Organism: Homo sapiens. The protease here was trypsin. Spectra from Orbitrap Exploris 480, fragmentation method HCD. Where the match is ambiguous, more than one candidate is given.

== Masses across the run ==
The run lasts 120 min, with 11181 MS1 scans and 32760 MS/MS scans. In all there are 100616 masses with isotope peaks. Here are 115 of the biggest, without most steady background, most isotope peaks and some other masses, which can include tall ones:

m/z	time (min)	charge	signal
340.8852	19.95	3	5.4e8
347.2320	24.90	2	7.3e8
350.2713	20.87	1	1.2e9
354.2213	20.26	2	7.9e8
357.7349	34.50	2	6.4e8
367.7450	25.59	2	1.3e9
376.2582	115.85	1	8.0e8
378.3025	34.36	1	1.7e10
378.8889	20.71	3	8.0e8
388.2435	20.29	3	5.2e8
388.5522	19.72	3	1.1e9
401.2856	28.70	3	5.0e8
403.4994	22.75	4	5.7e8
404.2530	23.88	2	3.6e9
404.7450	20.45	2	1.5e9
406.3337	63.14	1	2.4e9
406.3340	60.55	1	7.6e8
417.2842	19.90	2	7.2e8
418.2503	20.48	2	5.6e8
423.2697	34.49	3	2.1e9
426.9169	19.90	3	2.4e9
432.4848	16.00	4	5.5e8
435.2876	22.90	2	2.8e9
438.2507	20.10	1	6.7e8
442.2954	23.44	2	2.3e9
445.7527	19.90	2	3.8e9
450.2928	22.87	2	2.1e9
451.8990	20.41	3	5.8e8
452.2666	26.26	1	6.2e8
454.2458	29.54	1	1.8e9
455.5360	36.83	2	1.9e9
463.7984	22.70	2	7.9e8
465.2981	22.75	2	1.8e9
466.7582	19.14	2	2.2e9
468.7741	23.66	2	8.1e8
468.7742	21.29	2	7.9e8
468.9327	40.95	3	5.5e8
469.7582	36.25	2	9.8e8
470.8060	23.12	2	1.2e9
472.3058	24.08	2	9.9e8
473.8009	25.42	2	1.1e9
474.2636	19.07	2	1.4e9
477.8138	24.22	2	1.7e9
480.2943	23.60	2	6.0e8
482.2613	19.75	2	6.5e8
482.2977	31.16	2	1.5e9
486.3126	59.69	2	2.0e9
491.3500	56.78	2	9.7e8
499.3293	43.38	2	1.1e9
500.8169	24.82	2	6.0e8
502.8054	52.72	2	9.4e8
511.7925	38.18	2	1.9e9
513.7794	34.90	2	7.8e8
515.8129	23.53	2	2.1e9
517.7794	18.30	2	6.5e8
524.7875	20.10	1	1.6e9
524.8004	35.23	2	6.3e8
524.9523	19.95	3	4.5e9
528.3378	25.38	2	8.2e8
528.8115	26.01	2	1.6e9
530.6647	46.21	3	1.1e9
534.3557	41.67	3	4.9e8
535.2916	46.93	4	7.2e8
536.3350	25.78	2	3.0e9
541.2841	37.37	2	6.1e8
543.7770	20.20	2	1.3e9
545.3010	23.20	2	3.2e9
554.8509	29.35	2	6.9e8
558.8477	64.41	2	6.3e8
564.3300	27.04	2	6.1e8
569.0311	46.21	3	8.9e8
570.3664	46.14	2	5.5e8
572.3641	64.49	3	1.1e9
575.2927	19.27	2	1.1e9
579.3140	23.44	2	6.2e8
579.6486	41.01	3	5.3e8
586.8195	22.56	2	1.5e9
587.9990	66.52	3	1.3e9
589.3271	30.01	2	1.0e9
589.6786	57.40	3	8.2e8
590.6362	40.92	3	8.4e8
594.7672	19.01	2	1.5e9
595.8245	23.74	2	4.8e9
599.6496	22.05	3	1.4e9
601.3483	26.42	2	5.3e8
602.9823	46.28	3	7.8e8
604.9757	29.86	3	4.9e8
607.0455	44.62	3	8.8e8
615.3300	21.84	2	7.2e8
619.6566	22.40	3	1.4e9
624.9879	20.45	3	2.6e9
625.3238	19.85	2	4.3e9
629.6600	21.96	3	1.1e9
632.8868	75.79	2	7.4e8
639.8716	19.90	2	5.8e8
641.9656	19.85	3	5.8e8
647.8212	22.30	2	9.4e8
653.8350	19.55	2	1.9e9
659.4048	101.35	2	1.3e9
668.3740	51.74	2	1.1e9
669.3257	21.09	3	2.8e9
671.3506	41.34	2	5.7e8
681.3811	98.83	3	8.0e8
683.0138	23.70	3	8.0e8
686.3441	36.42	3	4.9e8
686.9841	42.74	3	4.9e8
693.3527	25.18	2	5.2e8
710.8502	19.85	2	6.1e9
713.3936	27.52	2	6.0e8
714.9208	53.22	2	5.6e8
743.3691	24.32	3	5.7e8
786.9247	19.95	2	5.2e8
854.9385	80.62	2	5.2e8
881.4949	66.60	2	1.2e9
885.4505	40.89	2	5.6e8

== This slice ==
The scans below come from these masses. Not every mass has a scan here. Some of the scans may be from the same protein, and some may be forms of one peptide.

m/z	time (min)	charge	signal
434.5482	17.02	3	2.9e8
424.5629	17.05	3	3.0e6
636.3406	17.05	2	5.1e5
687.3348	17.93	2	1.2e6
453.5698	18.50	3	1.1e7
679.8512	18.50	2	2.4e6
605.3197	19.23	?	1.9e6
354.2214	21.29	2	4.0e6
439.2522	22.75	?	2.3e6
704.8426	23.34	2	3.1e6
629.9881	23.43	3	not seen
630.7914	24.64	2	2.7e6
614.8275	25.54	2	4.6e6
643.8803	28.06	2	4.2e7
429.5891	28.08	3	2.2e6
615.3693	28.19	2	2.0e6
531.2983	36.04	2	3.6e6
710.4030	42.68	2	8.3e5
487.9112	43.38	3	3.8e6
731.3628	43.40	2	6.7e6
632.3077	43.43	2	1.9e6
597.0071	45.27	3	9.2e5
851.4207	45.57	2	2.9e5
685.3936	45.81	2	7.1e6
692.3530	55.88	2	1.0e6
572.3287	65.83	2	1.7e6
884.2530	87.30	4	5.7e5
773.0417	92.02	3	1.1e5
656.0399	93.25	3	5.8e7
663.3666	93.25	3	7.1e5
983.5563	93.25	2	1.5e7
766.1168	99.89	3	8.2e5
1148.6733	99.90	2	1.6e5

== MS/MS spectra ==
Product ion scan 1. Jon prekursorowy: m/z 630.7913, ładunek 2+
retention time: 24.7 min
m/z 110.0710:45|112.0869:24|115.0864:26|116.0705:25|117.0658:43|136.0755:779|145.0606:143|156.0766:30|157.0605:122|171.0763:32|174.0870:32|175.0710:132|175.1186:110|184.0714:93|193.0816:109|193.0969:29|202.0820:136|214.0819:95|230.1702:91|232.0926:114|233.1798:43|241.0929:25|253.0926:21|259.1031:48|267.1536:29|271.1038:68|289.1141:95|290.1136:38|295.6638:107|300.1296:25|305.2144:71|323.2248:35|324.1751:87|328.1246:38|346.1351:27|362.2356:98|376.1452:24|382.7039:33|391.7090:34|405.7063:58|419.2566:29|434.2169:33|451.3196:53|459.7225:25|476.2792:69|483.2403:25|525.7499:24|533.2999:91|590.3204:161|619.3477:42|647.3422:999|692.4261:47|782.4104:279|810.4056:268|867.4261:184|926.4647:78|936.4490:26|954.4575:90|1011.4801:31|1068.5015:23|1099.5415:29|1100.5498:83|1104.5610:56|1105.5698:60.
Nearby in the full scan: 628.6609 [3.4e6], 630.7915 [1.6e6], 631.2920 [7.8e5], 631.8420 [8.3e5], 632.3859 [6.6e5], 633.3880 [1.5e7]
Likeliest peptide: (tmtpro)-GGGGGGYGSGGSS
Confidence: very strong
Lower-ranked matches: none
From: Keratin, type II cytoskeletal 1 (KRT1, P04264) (or a close relative), a common contaminant
Peak identities: int. GS-CO = 117.0658, immonium Y = 136.0755, int. GS = 145.0606, y2-H2O+ = 175.0710, int. GSG-H2O = 184.0714, y2+ = 193.0816, int. GSG = 202.0820, y3-H2O+ = 232.0926, int. GSGG = 259.1031, y4-H2O+ = 289.1141, whole tag = 305.2144, b1+ = 362.2356, y5-H2O+ = 376.1452, b2+ = 419.2566, b3+ = 476.2792, b4+ = 533.2999, b5+ = 590.3204, a6+ = 619.3477, b6+ = 647.3422, a7+ = 782.4104, b7+ = 810.4056, b8+ = 867.4261, a9+ = 926.4647, b9-H2O+ = 936.4490, b9+ = 954.4575, b10+ = 1011.4801, b11+ = 1068.5015

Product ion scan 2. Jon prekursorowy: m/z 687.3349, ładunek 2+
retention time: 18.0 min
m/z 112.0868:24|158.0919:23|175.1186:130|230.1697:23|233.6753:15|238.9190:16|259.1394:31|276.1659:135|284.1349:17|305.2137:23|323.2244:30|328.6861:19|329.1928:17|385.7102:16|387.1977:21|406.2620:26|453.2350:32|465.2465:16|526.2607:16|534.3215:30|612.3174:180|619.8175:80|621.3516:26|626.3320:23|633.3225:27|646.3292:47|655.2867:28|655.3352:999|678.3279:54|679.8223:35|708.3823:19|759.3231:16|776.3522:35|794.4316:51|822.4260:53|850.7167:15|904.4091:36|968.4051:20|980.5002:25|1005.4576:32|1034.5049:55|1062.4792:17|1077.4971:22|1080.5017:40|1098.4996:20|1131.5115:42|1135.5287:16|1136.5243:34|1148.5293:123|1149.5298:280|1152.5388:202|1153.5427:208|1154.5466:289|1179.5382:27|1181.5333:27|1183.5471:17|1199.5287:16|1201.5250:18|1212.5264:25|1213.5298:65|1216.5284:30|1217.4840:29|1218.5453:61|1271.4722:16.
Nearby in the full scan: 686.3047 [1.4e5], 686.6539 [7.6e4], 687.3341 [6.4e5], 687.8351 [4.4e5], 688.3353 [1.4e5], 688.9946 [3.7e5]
Likeliest peptide: (tmtpro)-TQSSNM(ox)ETR
Confidence: very strong
Lower-ranked matches: none
From: Engulfment and cell motility protein 2 (ELMO2, Q96JJ3)
Peak identities: immonium R-NH3 = 112.0868, y1-NH3+ = 158.0919, y1+ = 175.1186, y2-NH3+ = 259.1394, y2+ = 276.1659, whole tag = 305.2137, y3-H2O+ = 387.1977, b1+ = 406.2620, b2+ = 534.3215, b3+ = 621.3516, p-CH4SO++ = 655.3352, p-H2O++ = 678.3279, b4+ = 708.3823, y7-CH4SO+ = 776.3522, a5+ = 794.4316, b5+ = 822.4260, y8-CH4SO+ = 904.4091, y8+ = 968.4051, b7-CH4SO+ = 1034.5049, b7-H2O+ = 1080.5017, b7+ = 1098.4996, b8-H2O+ = 1181.5333

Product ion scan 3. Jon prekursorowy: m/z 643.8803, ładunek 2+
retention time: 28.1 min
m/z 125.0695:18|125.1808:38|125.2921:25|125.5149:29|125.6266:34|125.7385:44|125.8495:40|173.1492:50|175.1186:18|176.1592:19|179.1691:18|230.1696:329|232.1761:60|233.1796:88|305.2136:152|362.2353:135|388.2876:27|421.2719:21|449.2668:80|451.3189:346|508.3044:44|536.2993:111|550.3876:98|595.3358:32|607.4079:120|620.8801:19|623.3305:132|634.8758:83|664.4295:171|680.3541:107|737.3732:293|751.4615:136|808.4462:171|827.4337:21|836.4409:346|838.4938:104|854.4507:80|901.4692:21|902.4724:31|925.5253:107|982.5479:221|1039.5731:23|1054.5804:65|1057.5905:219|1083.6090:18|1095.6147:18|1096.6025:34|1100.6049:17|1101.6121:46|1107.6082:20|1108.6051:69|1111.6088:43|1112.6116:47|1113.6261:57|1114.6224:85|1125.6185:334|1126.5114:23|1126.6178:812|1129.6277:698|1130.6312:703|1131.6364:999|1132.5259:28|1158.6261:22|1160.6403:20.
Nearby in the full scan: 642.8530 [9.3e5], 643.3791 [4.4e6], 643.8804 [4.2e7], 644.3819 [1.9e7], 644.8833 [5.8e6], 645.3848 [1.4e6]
Likeliest peptide: (tmtpro)-GSSSGGVK(tmtpro)
Confidence: very strong
Lower-ranked matches: none
From: Keratin, type II cytoskeletal 1 (KRT1, P04264) (or a close relative), a common contaminant
Peak identities: whole tag = 305.2136, b1+ = 362.2353, a2+ = 421.2719, b2+ = 449.2668, y1+ = 451.3189, a3+ = 508.3044, b3+ = 536.2993, y2+ = 550.3876, a4+ = 595.3358, y3+ = 607.4079, b4+ = 623.3305, p-H2O++ = 634.8758, y4+ = 664.4295, b5+ = 680.3541, b6+ = 737.3732, y5+ = 751.4615, a7+ = 808.4462, b7+ = 836.4409, y6+ = 838.4938, y7+ = 925.5253

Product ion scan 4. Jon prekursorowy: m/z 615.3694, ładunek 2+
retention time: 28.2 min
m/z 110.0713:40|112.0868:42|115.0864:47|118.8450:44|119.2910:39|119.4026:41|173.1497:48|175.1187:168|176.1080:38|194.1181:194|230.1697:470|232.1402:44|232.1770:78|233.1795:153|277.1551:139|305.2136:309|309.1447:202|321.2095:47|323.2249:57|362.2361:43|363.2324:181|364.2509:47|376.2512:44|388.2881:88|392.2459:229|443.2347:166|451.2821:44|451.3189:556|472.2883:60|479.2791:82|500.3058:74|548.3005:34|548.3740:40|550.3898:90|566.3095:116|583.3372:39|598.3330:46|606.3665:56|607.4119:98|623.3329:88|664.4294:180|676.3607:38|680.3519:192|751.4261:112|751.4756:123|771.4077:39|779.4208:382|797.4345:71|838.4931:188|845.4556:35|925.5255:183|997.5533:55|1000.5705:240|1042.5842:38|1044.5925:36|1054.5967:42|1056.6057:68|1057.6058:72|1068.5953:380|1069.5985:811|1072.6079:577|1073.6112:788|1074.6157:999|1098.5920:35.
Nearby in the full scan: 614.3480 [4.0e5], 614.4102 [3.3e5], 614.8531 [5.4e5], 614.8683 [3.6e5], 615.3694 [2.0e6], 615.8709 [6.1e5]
Against scan 3, the neutral mass is about 57.02 Da lighter. Recurring here: scan 3's y1+, y2+, y3+, y4+ and y6+. Moved by the same mass: that scan's b2+ to 392.2459 (b1+ here), b3+ to 479.2791 (b2+ here), b4+ to 566.3095 (b3+ here), b5+ to 623.3329 (b4+ here), b6+ to 680.3519 (b5+ here).
Likeliest peptide: (tmtpro)-SSSGGVK(tmtpro)
Confidence: very strong
Lower-ranked matches: none
From: Keratin, type II cytoskeletal 1 (KRT1, P04264) (or a close relative), a common contaminant
Peak identities: whole tag = 305.2136, a1+ = 364.2509, b1+ = 392.2459, a2+ = 451.2821, y1+ = 451.3189, b2+ = 479.2791, b3-H2O+ = 548.3005, y2+ = 550.3898, b3+ = 566.3095, p-H2O++ = 606.3665, y3+ = 607.4119, b4+ = 623.3329, y4+ = 664.4294, b5+ = 680.3519, a6+ = 751.4261, b6+ = 779.4208, y6+ = 838.4931

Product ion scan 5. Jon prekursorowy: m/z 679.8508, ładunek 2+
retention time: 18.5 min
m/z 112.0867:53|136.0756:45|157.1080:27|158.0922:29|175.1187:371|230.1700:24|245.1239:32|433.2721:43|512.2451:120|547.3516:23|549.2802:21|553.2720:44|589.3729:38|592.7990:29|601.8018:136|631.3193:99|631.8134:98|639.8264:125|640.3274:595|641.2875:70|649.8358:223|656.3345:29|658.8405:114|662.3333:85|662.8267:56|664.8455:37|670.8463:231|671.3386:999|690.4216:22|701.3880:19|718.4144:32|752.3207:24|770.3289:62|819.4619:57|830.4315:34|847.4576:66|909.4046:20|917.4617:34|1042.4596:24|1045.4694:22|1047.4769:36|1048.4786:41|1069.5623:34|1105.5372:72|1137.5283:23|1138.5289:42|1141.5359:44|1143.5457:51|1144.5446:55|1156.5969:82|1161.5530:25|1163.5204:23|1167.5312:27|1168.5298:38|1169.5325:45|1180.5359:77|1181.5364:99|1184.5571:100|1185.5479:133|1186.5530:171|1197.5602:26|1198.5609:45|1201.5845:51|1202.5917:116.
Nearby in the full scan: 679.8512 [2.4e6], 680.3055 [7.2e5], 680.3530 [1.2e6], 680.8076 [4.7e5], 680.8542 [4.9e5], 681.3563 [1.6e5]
Likeliest peptide: (tmtpro)-QREESYSR
Confidence: very strong
Lower-ranked matches: none
From: Splicing factor, proline- and glutamine-rich (SFPQ, P23246)
Peak identities: immonium R-NH3 = 112.0867, immonium Y = 136.0756, y1-H2O+ = 157.1080, y1-NH3+ = 158.0922, y1+ = 175.1187, y2-NH3+ = 245.1239, b1+ = 433.2721, y4+ = 512.2451, b6++ = 549.2802, b2+ = 589.3729, b7++ = 592.7990, y5+ = 641.2875, p-H2O++ = 670.8463, p-NH3++ = 671.3386, a3+ = 690.4216, b3-NH3+ = 701.3880, b3+ = 718.4144, y6-H2O+ = 752.3207, y6+ = 770.3289, a4+ = 819.4619, b4-NH3+ = 830.4315, b4+ = 847.4576, y7-NH3+ = 909.4046, b5-NH3+ = 917.4617

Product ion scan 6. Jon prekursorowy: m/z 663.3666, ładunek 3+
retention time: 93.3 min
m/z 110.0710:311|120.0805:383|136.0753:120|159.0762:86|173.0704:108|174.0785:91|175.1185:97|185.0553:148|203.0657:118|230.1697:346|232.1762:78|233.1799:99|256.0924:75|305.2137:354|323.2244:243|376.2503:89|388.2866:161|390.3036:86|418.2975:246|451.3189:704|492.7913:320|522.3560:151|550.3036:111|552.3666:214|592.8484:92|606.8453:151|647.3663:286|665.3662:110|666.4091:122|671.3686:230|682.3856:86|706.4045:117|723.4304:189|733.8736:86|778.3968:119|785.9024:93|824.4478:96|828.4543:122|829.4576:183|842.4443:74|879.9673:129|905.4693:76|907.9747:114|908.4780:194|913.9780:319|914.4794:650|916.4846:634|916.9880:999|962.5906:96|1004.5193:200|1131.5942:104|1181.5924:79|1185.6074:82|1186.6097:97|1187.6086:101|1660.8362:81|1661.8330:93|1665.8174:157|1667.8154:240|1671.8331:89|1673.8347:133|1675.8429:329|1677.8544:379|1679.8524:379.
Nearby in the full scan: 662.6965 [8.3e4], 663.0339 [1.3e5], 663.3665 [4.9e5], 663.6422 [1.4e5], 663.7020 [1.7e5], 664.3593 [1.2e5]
Likeliest peptide: (tmtpro)-LNDLEDALQQAK(tmtpro) + a sodium ion in place of a proton (+21.982 Da) (site open)
Confidence: strong
Lower-ranked matches: none
From: Keratin, type II cytoskeletal 1 (KRT1, P04264) (or a close relative), a common contaminant
Peak identities: whole tag = 305.2137, a1+ = 390.3036, b1+ = 418.2975, y1+ = 451.3189, y2+ = 522.3560, y7++ = 550.3036, b3+ = 647.3663, y9++ = 671.3686, y11++ = 785.9024, y6+ = 962.5906

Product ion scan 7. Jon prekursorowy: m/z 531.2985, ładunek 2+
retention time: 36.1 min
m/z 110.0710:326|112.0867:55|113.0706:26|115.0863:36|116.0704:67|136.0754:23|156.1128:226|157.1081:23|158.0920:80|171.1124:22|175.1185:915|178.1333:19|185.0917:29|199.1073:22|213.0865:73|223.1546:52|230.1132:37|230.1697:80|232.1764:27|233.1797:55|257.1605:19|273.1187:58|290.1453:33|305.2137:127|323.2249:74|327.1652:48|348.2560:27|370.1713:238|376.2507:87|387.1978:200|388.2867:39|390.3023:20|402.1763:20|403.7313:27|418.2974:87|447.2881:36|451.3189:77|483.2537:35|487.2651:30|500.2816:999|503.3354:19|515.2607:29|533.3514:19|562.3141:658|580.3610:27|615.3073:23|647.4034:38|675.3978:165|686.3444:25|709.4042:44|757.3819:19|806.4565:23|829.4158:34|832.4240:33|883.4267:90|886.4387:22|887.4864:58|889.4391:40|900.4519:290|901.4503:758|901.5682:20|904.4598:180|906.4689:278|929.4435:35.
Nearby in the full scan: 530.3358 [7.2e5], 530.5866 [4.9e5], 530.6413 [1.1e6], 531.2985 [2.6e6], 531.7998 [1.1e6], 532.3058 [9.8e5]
Likeliest peptide: (tmtpro)-AADLPDR
Confidence: very strong
Lower-ranked matches: none
From: Sodium- and chloride-dependent GABA transporter 1 (SLC6A1, P30531)
Peak identities: immonium R-NH3 = 112.0867, y1-H2O+ = 157.1081, y1-NH3+ = 158.0920, y1+ = 175.1185, int. PD-CO = 185.0917, int. PD = 213.0865, y2-NH3+ = 273.1187, y2+ = 290.1453, whole tag = 305.2137, a1+ = 348.2560, y3-NH3+ = 370.1713, b1+ = 376.2507, y3+ = 387.1978, b2+ = 447.2881, y4-NH3+ = 483.2537, y4+ = 500.2816, b3+ = 562.3141, y5+ = 615.3073, a4+ = 647.4034, b4+ = 675.3978, y6+ = 686.3444

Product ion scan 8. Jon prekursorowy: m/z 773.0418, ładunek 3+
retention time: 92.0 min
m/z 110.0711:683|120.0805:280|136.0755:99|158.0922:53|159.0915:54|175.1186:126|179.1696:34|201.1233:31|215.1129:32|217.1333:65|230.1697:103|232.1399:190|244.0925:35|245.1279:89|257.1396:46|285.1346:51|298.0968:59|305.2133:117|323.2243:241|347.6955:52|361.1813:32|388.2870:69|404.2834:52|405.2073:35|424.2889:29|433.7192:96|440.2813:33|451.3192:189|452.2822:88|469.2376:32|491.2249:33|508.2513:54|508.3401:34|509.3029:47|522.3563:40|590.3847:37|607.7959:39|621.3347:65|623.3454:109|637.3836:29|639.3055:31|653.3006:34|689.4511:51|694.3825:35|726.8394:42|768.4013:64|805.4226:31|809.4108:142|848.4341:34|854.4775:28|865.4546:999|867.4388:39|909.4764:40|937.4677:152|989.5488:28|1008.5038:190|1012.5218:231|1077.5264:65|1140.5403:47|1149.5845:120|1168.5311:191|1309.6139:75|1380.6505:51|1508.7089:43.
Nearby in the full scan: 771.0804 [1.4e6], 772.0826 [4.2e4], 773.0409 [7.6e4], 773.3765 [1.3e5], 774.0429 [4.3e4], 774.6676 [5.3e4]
Likeliest peptide: (tmtpro)-FGNADGAAC(cam)HFPFIFEGR
Confidence: very strong
Lower-ranked matches: none
From: Matrix metalloproteinase-9 (MMP9, P14780)
Peak identities: immonium H = 110.0711, immonium F = 120.0805, y1-NH3+ = 158.0922, y1+ = 175.1186, y2-NH3+ = 215.1129, int. FP-CO = 217.1333, y2+ = 232.1399, int. ADG = 244.0925, int. FP = 245.1279, int. HF-CO = 257.1396, int. HF = 285.1346, int. C(cam)H = 298.0968, whole tag = 305.2133, y3+ = 361.1813, a1+ = 424.2889, b1+ = 452.2822, y4-NH3+ = 491.2249, y4+ = 508.2513, b2+ = 509.3029, y5+ = 621.3347, b3+ = 623.3454, b10++ = 653.3006, b4+ = 694.3825, b11++ = 726.8394, y6+ = 768.4013, b5+ = 809.4108, y7+ = 865.4546, a7+ = 909.4764, b7+ = 937.4677, b8+ = 1008.5038, y8+ = 1012.5218, a9+ = 1140.5403, y9+ = 1149.5845, b9+ = 1168.5311, y10+ = 1309.6139, y11+ = 1380.6505, y13+ = 1508.7089

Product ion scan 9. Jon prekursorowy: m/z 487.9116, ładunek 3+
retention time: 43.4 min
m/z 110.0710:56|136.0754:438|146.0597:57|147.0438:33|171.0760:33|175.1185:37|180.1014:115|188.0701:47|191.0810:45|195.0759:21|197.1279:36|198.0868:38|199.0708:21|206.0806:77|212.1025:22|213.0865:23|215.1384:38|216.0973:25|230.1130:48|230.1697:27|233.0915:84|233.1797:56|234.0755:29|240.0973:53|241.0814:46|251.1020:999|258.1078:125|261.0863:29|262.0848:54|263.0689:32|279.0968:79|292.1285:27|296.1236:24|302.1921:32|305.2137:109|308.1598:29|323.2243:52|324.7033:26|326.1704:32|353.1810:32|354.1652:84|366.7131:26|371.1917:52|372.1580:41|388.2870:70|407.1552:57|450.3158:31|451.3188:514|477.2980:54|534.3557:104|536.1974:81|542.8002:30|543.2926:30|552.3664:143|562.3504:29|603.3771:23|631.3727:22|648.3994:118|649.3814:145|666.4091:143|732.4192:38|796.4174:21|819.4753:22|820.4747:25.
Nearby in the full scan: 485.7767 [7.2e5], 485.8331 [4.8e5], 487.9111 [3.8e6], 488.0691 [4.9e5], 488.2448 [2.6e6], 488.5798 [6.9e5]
Likeliest peptide: DYQELM(ox)NTK(tmtpro)
Confidence: very strong
Lower-ranked matches: none
From: Keratin, type II cytoskeletal 1 (KRT1, P04264) (or a close relative), a common contaminant
Peak identities: immonium Y = 136.0754, int. NT-H2O = 198.0868, int. NT = 216.0973, int. QE-CO = 230.1130, int. QE-H2O = 240.0973, a2+ = 251.1020, int. QE = 258.1078, b2-H2O+ = 261.0863, int. M(ox)N = 262.0848, b2+ = 279.0968, int. YQ = 292.1285, whole tag = 305.2137, y3-H2O++ = 324.7033, int. QEL-H2O = 353.1810, int. QEL = 371.1917, b3+ = 407.1552, y1+ = 451.3188, y2-H2O+ = 534.3557, b4+ = 536.1974, y2+ = 552.3664, y3-H2O+ = 648.3994, y3-NH3+ = 649.3814, y3+ = 666.4091, y4-NH3+ = 796.4174

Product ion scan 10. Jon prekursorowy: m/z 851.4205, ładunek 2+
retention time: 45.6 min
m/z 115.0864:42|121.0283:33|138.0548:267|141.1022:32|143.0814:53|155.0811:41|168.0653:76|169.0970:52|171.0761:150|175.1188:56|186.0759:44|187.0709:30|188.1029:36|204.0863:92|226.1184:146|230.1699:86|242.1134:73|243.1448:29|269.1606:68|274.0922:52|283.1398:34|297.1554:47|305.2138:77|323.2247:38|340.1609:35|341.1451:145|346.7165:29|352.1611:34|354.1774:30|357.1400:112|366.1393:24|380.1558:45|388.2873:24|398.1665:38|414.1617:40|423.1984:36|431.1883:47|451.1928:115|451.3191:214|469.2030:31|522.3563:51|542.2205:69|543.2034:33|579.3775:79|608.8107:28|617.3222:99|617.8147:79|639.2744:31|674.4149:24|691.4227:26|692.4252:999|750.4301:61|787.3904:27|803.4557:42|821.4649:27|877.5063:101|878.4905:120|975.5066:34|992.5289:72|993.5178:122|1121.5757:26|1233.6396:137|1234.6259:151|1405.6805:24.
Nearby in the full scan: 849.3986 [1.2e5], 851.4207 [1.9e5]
Likeliest peptide: no reliable match

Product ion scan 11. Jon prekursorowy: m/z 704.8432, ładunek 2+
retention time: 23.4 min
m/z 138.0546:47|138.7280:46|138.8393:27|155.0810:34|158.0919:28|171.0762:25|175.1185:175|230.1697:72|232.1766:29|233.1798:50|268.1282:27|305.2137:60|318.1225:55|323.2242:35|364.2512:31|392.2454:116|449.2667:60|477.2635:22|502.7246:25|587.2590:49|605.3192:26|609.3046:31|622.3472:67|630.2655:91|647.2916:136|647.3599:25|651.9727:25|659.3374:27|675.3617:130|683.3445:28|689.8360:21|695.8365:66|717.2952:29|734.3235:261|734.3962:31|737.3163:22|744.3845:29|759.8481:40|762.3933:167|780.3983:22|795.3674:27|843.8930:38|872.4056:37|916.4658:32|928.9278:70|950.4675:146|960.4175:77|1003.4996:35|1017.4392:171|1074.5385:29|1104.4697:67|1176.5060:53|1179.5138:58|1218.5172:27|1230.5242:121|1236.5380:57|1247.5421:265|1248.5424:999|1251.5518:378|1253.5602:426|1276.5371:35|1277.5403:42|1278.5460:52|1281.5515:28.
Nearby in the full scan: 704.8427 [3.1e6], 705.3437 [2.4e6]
Likeliest peptide: (tmtpro)-SGPESPGSAC(cam)R
Confidence: very strong
Lower-ranked matches: none
From: Coagulation factor V (F5, P12259)
Peak identities: y1-NH3+ = 158.0919, y1+ = 175.1185, whole tag = 305.2137, y2-NH3+ = 318.1225, a1+ = 364.2512, b1+ = 392.2454, b2+ = 449.2667, y6-NH3+ = 630.2655, y6+ = 647.2916, b4+ = 675.3617, p-H2O++ = 695.8365, y7-NH3+ = 717.2952, y7+ = 734.3235, a5+ = 734.3962, b5-H2O+ = 744.3845, b5+ = 762.3933, b7+ = 916.4658, y9+ = 960.4175, b8+ = 1003.4996, y10+ = 1017.4392, b9+ = 1074.5385

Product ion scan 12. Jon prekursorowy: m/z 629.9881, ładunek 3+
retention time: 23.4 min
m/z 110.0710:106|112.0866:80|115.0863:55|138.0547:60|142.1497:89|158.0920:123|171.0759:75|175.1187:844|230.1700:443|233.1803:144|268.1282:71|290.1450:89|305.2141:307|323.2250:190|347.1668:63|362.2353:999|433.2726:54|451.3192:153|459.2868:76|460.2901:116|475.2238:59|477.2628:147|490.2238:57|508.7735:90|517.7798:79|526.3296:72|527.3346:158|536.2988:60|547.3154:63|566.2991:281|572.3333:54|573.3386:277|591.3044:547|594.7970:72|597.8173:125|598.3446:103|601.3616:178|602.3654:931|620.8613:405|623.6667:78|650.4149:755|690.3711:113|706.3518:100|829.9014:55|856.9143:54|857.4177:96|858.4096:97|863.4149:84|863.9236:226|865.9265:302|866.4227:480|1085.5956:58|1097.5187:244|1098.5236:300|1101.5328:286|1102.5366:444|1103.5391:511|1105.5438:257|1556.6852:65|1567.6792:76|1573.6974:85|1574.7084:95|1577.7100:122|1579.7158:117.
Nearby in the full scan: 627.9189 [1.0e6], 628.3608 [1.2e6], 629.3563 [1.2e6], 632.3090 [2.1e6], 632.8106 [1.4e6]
Likeliest peptide: no confident match

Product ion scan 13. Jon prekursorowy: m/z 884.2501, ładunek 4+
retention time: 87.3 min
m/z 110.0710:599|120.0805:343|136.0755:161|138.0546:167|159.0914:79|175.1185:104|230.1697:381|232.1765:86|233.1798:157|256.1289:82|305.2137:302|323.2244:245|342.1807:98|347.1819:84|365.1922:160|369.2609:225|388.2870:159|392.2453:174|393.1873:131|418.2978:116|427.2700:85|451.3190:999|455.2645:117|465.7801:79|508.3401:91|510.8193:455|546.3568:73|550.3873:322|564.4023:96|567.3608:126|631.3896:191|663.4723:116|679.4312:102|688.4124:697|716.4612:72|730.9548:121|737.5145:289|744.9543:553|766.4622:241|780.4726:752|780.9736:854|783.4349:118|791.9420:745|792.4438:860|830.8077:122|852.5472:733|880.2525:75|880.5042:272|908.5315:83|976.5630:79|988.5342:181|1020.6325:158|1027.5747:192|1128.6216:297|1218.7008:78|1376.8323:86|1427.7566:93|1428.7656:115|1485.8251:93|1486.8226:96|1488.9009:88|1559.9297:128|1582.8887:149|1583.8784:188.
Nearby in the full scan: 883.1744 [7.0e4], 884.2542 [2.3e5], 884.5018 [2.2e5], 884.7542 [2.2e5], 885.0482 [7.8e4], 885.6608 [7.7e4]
Likeliest peptide: (tmtpro)-K(tmtpro)PADLQNLAPGTHPPFITFNSEVK(tmtpro)
Confidence: very strong
Lower-ranked matches: none
From: Chloride intracellular channel protein 4 (CLIC4, Q9Y696)
Peak identities: immonium H = 110.0710, immonium F = 120.0805, int. PGT = 256.1289, whole tag = 305.2137, int. PPF = 342.1807, b1++ = 369.2609, int. PGTH = 393.1873, y1+ = 451.3190, int. PPFI = 455.2645, b4++ = 510.8193, y2+ = 550.3873, b5++ = 567.3608, b6++ = 631.3896, y3+ = 679.4312, b7++ = 688.4124, b1+ = 737.5145, b8++ = 744.9543, y4+ = 766.4622, b9++ = 780.4726, b9++ M+1 = 780.9736, y11-NH3++ = 783.4349, y11++ = 791.9420, y11++ M+1 = 792.4438, y5+ = 880.5042, b13++ = 976.5630, b4+ = 1020.6325, y6+ = 1027.5747, y7+ = 1128.6216, y10+ = 1485.8251, y10+ M+1 = 1486.8226, b8+ = 1488.9009, b9+ = 1559.9297, y11+ = 1582.8887, y11+ M+1 = 1583.8784

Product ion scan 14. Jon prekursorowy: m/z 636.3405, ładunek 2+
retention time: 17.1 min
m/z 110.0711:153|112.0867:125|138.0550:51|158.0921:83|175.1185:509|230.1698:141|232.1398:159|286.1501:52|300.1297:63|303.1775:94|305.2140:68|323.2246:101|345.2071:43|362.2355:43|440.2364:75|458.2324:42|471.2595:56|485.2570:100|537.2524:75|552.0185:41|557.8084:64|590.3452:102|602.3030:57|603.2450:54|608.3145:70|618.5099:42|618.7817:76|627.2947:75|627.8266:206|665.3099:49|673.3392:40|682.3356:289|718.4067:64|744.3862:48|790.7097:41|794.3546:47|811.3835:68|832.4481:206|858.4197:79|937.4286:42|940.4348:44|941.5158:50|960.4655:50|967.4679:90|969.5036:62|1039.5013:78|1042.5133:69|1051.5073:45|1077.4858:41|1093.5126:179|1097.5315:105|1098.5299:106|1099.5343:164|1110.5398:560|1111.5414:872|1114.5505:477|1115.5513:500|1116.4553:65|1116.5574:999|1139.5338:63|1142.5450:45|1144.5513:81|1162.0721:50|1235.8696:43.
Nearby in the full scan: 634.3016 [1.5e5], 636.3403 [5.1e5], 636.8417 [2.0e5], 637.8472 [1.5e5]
Likeliest peptide: (tmtpro)-GVEQNHQR
Confidence: very strong
Lower-ranked matches: none
From: Protein sel-1 homolog 1 (SEL1L, Q9UBV2)
Peak identities: immonium H = 110.0711, immonium R-NH3 = 112.0867, y1-NH3+ = 158.0921, y1+ = 175.1185, y2-NH3+ = 286.1501, y2+ = 303.1775, whole tag = 305.2140, b1+ = 362.2355, y3+ = 440.2364, b6++ = 485.2570, y4-NH3+ = 537.2524, b3+ = 590.3452, p-NH3++ = 627.8266, y5-NH3+ = 665.3099, y5+ = 682.3356, b4+ = 718.4067, y6-NH3+ = 794.3546, y6+ = 811.3835, b5+ = 832.4481, a6+ = 941.5158, b6+ = 969.5036

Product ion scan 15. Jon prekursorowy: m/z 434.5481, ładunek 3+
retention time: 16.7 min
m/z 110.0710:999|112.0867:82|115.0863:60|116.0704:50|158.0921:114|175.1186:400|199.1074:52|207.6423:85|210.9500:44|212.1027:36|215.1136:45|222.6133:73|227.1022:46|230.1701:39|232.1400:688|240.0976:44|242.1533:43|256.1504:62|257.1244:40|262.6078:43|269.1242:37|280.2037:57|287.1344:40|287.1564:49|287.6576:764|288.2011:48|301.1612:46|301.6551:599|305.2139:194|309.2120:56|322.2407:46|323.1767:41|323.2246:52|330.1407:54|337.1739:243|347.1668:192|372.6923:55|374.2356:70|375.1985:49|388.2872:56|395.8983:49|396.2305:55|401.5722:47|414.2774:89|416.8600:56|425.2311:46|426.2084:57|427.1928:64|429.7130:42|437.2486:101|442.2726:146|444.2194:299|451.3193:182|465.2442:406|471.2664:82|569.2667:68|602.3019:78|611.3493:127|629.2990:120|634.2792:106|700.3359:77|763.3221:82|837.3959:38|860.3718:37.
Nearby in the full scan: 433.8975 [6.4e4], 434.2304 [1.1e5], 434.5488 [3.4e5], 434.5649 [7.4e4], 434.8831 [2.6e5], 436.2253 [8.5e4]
Likeliest peptide: unknown

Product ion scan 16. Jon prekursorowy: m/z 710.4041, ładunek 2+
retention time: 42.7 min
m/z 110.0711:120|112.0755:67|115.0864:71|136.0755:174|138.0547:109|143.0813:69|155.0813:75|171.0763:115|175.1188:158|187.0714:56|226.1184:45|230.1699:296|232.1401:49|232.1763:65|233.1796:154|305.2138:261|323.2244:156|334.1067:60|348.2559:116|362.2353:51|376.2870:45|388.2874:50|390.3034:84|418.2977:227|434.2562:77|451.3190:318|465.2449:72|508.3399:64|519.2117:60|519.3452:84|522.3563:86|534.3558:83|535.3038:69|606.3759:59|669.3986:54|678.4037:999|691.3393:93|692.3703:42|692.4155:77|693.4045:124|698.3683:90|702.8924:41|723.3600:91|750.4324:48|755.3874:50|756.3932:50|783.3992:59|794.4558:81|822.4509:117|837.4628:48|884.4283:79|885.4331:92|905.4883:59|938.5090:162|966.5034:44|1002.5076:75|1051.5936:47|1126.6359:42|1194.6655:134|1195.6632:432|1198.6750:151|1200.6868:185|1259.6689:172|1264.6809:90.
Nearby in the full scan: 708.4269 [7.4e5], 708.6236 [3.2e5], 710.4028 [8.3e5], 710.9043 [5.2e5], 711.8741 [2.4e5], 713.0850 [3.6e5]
Likeliest peptide: (tmtpro)-LTSSEM(ox)K(tmtpro)
Confidence: very strong
Lower-ranked matches: none
From: Coagulation factor V (F5, P12259)
Peak identities: whole tag = 305.2138, a1+ = 390.3034, b1+ = 418.2977, y1+ = 451.3190, b2+ = 519.3452, y2-CH4SO+ = 534.3558, b3+ = 606.3759, p-CH4SO++ = 678.4037, b4+ = 693.4045, y4-CH4SO+ = 750.4324, a5+ = 794.4558, b5+ = 822.4509, y5-CH4SO+ = 837.4628, y5-NH3+ = 884.4283, b6-CH4SO+ = 905.4883, y6-CH4SO+ = 938.5090, y6+ = 1002.5076

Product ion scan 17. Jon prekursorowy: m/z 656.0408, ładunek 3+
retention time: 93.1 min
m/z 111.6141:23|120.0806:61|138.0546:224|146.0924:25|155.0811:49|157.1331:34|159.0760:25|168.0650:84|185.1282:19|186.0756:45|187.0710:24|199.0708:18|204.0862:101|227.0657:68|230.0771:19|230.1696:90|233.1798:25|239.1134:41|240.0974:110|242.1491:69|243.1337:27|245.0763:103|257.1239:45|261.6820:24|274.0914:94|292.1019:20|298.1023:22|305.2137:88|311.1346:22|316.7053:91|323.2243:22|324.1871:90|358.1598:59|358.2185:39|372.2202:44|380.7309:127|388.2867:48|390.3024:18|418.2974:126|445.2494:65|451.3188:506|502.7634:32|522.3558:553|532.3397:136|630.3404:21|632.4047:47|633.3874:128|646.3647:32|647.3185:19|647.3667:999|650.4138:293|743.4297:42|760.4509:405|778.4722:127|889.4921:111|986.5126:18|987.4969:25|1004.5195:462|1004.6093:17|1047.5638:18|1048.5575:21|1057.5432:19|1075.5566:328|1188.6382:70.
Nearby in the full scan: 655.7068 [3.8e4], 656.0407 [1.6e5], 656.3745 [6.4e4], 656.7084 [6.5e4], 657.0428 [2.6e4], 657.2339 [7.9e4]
Against scan 6, the neutral mass is about 21.98 Da lighter. Shared peaks include scan 6's b1+, b3+, y1+ and y2+.
Likeliest peptide: (tmtpro)-LNDLEDALQQAK(tmtpro)
Confidence: very strong
Lower-ranked matches: none
From: Keratin, type II cytoskeletal 1 (KRT1, P04264) (or a close relative), a common contaminant
Peak identities: int. AL-CO = 157.1331, int. DA-CO = 159.0760, int. AL = 185.1282, int. DA = 187.0710, int. ED-H2O = 227.0657, int. ND = 230.0771, int. LQ = 242.1491, int. LE = 243.1337, int. ED = 245.0763, int. QQ = 257.1239, y2++ = 261.6820, whole tag = 305.2137, int. DLE = 358.1598, a1+ = 390.3024, b1+ = 418.2974, y1+ = 451.3188, y2+ = 522.3558, b2+ = 532.3397, b3-NH3+ = 630.3404, y3-H2O+ = 632.4047, y3-NH3+ = 633.3874, b3+ = 647.3667, y3+ = 650.4138, b4-NH3+ = 743.4297, b4+ = 760.4509, y4+ = 778.4722, b5+ = 889.4921, b6-H2O+ = 986.5126, b6-NH3+ = 987.4969, b6+ = 1004.5195, a7+ = 1047.5638, b7-H2O+ = 1057.5432, b7+ = 1075.5566, b8+ = 1188.6382

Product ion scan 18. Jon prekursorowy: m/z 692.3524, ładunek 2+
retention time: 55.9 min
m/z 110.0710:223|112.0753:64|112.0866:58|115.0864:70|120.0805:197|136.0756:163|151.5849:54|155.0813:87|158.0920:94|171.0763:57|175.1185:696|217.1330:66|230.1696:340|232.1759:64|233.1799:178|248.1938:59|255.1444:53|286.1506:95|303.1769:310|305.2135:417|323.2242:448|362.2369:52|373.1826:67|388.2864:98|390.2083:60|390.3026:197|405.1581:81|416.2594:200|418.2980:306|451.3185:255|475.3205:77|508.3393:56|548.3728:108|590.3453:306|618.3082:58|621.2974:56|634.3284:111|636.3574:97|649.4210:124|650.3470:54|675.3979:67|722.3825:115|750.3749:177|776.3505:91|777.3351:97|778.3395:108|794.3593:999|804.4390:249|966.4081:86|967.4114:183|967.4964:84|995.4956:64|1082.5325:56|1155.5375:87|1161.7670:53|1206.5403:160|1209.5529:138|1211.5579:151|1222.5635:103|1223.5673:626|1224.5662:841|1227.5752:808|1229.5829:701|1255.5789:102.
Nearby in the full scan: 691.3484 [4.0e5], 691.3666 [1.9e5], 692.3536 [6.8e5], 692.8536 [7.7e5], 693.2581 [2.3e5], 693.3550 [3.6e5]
Likeliest peptide: (tmtpro)-IGN(deam)C(cam)PFSQR
Confidence: very strong
Lower-ranked matches: none
From: Chloride intracellular channel protein 4 (CLIC4, Q9Y696) (or a close relative)
Peak identities: immonium R-NH3 = 112.0866, immonium F = 120.0805, y1-NH3+ = 158.0920, y1+ = 175.1185, y2-NH3+ = 286.1506, y2+ = 303.1769, whole tag = 305.2135, y3-NH3+ = 373.1826, y3+ = 390.2083, a1+ = 390.3026, int. C(cam)PF = 405.1581, b1+ = 418.2980, b2+ = 475.3205, b3+ = 590.3453, y5+ = 634.3284, a4+ = 722.3825, b4+ = 750.3749, y6-H2O+ = 776.3505, y6-NH3+ = 777.3351, y6+ = 794.3593, y8+ = 966.4081

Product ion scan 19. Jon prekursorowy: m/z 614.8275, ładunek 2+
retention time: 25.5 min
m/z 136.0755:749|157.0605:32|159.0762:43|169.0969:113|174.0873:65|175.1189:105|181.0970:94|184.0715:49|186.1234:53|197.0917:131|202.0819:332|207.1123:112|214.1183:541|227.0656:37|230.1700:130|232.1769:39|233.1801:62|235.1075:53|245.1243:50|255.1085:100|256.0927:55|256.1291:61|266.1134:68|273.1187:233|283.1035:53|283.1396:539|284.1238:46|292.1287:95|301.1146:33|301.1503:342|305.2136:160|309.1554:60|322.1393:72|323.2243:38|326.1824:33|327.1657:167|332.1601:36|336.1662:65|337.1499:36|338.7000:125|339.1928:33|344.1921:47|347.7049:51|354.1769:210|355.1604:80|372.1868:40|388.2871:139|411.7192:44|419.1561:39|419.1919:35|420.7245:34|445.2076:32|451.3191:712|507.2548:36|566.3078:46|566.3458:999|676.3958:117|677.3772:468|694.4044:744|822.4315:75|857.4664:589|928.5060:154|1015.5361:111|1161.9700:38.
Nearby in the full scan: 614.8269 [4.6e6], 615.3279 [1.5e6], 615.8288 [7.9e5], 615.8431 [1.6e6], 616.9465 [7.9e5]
Likeliest peptide: VNSAYQDK(tmtpro)
Confidence: very strong
Lower-ranked matches: none
From: Aggrecan core protein (ACAN, P16112)
Peak identities: immonium Y = 136.0755, int. SA = 159.0762, int. NS-CO = 174.0873, int. NS-H2O = 184.0715, a2+ = 186.1234, b2-NH3+ = 197.0917, int. NS = 202.0819, int. AY-CO = 207.1123, b2+ = 214.1183, int. AY = 235.1075, int. NSA-H2O = 255.1085, int. NSA = 273.1187, b3-H2O+ = 283.1396, b3-NH3+ = 284.1238, int. YQ = 292.1287, b3+ = 301.1503, whole tag = 305.2136, int. SAY = 322.1393, a4+ = 344.1921, b4-H2O+ = 354.1769, b4-NH3+ = 355.1604, b4+ = 372.1868, y4-NH3++ = 420.7245, y1+ = 451.3191, y2+ = 566.3458, y3-H2O+ = 676.3958, y3-NH3+ = 677.3772, y3+ = 694.4044, y4+ = 857.4664, y5+ = 928.5060, y6+ = 1015.5361

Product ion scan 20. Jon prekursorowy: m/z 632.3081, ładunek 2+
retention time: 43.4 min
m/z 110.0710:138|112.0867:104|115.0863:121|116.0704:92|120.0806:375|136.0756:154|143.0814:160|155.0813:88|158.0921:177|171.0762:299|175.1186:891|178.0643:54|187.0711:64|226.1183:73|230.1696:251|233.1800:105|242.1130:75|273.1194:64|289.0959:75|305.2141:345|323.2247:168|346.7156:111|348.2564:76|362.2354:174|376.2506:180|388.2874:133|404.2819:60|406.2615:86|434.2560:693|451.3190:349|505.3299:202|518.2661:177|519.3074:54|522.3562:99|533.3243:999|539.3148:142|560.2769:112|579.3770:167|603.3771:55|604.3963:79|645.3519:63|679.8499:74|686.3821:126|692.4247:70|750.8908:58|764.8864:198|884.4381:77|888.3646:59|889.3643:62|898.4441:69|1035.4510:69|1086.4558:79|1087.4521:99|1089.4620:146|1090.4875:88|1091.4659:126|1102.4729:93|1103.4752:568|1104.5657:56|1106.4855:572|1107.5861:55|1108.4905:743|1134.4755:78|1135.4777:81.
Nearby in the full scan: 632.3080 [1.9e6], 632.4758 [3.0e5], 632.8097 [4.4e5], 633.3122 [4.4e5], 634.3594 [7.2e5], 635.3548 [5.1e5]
Likeliest peptide: (tmtpro)-AYFC(cam)QDR
Confidence: strong
Lower-ranked matches: none
From: Matrix metalloproteinase-9 (MMP9, P14780)
Peak identities: immonium R-NH3 = 112.0867, immonium F = 120.0806, immonium Y = 136.0756, y1-NH3+ = 158.0921, y1+ = 175.1186, y2-NH3+ = 273.1194, whole tag = 305.2141, a1+ = 348.2564, b1+ = 376.2506, b2+ = 539.3148, b3+ = 686.3821, y6+ = 888.3646, y6+ M+1 = 889.3643

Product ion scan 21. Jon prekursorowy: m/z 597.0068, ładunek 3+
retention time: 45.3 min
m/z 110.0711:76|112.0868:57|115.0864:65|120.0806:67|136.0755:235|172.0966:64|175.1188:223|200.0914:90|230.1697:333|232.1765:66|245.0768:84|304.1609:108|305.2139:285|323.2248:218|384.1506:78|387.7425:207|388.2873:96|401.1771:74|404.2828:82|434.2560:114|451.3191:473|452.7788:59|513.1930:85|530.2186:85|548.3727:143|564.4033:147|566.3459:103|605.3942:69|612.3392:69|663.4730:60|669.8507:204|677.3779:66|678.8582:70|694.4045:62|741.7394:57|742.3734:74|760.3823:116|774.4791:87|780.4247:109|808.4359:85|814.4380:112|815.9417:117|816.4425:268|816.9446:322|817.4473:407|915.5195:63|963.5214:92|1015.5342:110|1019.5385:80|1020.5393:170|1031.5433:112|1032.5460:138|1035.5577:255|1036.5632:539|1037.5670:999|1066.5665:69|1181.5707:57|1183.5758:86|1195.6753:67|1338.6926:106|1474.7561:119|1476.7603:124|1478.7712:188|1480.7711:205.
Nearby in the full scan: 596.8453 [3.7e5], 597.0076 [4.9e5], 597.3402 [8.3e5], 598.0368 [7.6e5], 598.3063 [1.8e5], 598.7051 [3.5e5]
Compared with scan 19, this peptide measures about 560.36 Da heavier. The peaks in common include scan 19's y1+, y2+, y3+ and y6+. Moved by the same mass: that scan's b2+ to 774.4791 (b4+ here).
Likeliest peptide: (tmtpro)-VRVN(deam)SAYQDK(tmtpro)
Confidence: very strong
Lower-ranked matches: none
From: Aggrecan core protein (ACAN, P16112)
Peak identities: immonium R-NH3 = 112.0868, immonium Y = 136.0755, whole tag = 305.2139, b4++ = 387.7425, b1+ = 404.2828, y1+ = 451.3191, y2+ = 566.3459, b8++ = 612.3392, b9++ = 669.8507, y3-NH3+ = 677.3779, y3+ = 694.4045, b4+ = 774.4791, b6-NH3+ = 915.5195, y6+ = 1015.5342, b9+ = 1338.6926

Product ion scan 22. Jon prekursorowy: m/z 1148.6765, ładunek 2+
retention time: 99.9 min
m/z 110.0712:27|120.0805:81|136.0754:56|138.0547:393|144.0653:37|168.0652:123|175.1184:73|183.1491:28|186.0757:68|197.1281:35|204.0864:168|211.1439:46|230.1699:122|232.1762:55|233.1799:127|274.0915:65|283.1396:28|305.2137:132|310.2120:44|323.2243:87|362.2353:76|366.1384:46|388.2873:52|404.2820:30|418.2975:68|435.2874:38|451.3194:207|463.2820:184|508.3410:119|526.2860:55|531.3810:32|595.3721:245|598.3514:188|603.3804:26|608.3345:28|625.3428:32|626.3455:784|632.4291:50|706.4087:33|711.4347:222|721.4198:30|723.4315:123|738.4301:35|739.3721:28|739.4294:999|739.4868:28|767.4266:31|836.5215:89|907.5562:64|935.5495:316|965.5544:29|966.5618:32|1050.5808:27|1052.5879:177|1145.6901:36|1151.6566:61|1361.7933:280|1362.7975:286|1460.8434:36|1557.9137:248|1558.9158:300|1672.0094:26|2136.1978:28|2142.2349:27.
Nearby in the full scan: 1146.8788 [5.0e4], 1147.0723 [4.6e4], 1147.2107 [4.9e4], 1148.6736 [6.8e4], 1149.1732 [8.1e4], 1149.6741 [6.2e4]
Likeliest peptide: (tmtpro)-GTYIPVPIVSELQSGK(tmtpro)
Confidence: very strong
Lower-ranked matches: none
From: Coagulation factor XIII A chain (F13A1, P00488)
Peak identities: immonium Y = 136.0754, int. IP-CO = 183.1491, int. PV = 197.1281, int. IP = 211.1439, whole tag = 305.2137, int. IPV = 310.2120, b1+ = 362.2353, a2+ = 435.2874, y1+ = 451.3194, b2+ = 463.2820, y2+ = 508.3410, int. PIVSE = 526.2860, y3+ = 595.3721, a3+ = 598.3514, b3-H2O+ = 608.3345, b3+ = 626.3455, y4-NH3+ = 706.4087, a4+ = 711.4347, b4-H2O+ = 721.4198, y4+ = 723.4315, b4+ = 739.4294, y5+ = 836.5215, a6+ = 907.5562, b6+ = 935.5495, y6+ = 965.5544, y6+ M+1 = 966.5618, y7+ = 1052.5879, b8+ = 1145.6901, y8+ = 1151.6566, y10+ = 1361.7933, y10+ M+1 = 1362.7975, y12+ = 1557.9137, y12+ M+1 = 1558.9158

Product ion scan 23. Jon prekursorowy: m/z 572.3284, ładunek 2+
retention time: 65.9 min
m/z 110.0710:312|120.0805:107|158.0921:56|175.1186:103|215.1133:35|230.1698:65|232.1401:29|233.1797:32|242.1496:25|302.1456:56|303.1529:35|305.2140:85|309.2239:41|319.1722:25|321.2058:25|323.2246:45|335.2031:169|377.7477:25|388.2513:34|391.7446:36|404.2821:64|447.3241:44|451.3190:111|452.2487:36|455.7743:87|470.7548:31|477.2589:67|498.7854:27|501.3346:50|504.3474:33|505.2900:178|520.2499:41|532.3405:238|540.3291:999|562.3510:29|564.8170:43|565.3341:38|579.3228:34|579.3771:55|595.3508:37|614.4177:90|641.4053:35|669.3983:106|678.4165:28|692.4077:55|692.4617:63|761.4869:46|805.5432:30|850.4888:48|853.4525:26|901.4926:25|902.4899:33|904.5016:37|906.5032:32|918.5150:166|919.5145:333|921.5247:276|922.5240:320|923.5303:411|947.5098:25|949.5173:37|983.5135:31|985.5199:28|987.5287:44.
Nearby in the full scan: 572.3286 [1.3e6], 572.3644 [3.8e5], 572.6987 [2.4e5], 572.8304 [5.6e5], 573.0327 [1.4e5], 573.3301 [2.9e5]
Likeliest peptide: (tmtpro)-M(ox)LLFSGR
Confidence: strong
Lower-ranked matches: none
From: Matrix metalloproteinase-9 (MMP9, P14780)
Peak identities: immonium F = 120.0805, y1-NH3+ = 158.0921, y1+ = 175.1186, y2-NH3+ = 215.1133, y2+ = 232.1401, y3-NH3+ = 302.1456, whole tag = 305.2140, y3+ = 319.1722, b1+ = 452.2487, b2-CH4SO+ = 501.3346, p-CH4SO++ = 540.3291, b2+ = 565.3341, y5+ = 579.3228, b3-CH4SO+ = 614.4177, b3+ = 678.4165, y6+ = 692.4077, b4-CH4SO+ = 761.4869

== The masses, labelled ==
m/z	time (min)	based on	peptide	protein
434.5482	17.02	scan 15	unlabelled	-
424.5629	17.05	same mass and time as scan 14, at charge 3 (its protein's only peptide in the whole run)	(tmtpro)-GVEQNHQR	SEL1L (rests on one peptide)
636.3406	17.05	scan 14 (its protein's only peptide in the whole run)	(tmtpro)-GVEQNHQR	SEL1L (rests on one peptide)
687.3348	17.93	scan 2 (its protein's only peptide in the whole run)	(tmtpro)-TQSSNM(ox)ETR	ELMO2 (rests on one peptide)
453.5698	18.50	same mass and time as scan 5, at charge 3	(tmtpro)-QREESYSR	SFPQ
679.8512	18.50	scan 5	(tmtpro)-QREESYSR	SFPQ
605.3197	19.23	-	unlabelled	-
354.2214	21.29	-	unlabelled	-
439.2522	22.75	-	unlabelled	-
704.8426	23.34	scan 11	(tmtpro)-SGPESPGSAC(cam)R	F5
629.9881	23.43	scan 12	unlabelled	-
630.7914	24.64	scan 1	(tmtpro)-GGGGGGYGSGGSS	KRT1 (or a close relative), a contaminant
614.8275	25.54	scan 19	VNSAYQDK(tmtpro)	ACAN
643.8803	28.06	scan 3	(tmtpro)-GSSSGGVK(tmtpro)	KRT1 (or a close relative), a contaminant
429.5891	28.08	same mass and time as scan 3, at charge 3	(tmtpro)-GSSSGGVK(tmtpro)	KRT1 (or a close relative), a contaminant
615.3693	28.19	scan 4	(tmtpro)-SSSGGVK(tmtpro)	KRT1 (or a close relative), a contaminant
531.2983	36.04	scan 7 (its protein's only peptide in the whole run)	(tmtpro)-AADLPDR	SLC6A1 (rests on one peptide)
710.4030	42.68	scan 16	(tmtpro)-LTSSEM(ox)K(tmtpro)	F5
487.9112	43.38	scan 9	DYQELM(ox)NTK(tmtpro)	KRT1 (or a close relative), a contaminant
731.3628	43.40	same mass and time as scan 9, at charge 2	DYQELM(ox)NTK(tmtpro)	KRT1 (or a close relative), a contaminant
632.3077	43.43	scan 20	(tmtpro)-AYFC(cam)QDR	MMP9
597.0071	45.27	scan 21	(tmtpro)-VRVN(deam)SAYQDK(tmtpro)	ACAN
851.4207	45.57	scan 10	unlabelled	-
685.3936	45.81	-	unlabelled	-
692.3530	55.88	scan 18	(tmtpro)-IGN(deam)C(cam)PFSQR	CLIC4 (or a close relative)
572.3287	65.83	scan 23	(tmtpro)-M(ox)LLFSGR	MMP9
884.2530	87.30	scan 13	(tmtpro)-K(tmtpro)PADLQNLAPGTHPPFITFNSEVK(tmtpro)	CLIC4
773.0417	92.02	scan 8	(tmtpro)-FGNADGAAC(cam)HFPFIFEGR	MMP9
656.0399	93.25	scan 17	(tmtpro)-LNDLEDALQQAK(tmtpro)	KRT1 (or a close relative), a contaminant
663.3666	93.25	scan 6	(tmtpro)-LNDLEDALQQAK(tmtpro) and a sodium ion in place of a proton (+21.982 Da), position not fixed by the fragments	KRT1 (or a close relative), a contaminant
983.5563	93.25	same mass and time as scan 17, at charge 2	(tmtpro)-LNDLEDALQQAK(tmtpro)	KRT1 (or a close relative), a contaminant
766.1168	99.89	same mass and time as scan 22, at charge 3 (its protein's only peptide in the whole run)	(tmtpro)-GTYIPVPIVSELQSGK(tmtpro)	F13A1 (rests on one peptide)
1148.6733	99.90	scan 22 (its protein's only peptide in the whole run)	(tmtpro)-GTYIPVPIVSELQSGK(tmtpro)	F13A1 (rests on one peptide)

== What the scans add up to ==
- Scans 1, 3, 4, 6, 9 and 17: 5 peptides of Keratin, type II cytoskeletal 1 (KRT1, P04264), a common contaminant. These scans cover residues 444-455, 464-472, 519-531 and 617-624 of its 644 residues.
- Scans 8, 20 and 23: 3 peptides of Matrix metalloproteinase-9 (MMP9, P14780). These scans cover residues 222-239, 624-630 and 671-677 of its 707 residues.
- Scans 11 and 16: 2 peptides of Coagulation factor V (F5, P12259). These scans cover residues 1716-1726 and 1794-1800 of its 2224 residues.
- Scans 13 and 18: 2 peptides of Chloride intracellular channel protein 4 (CLIC4, Q9Y696). These scans cover residues 32-40 and 62-85 of its 253 residues. 1 of the peptides could also come from a close relative.
- Scans 19 and 21: 2 peptides of Aggrecan core protein (ACAN, P16112). These scans cover residues 94-103 of its 2530 residues.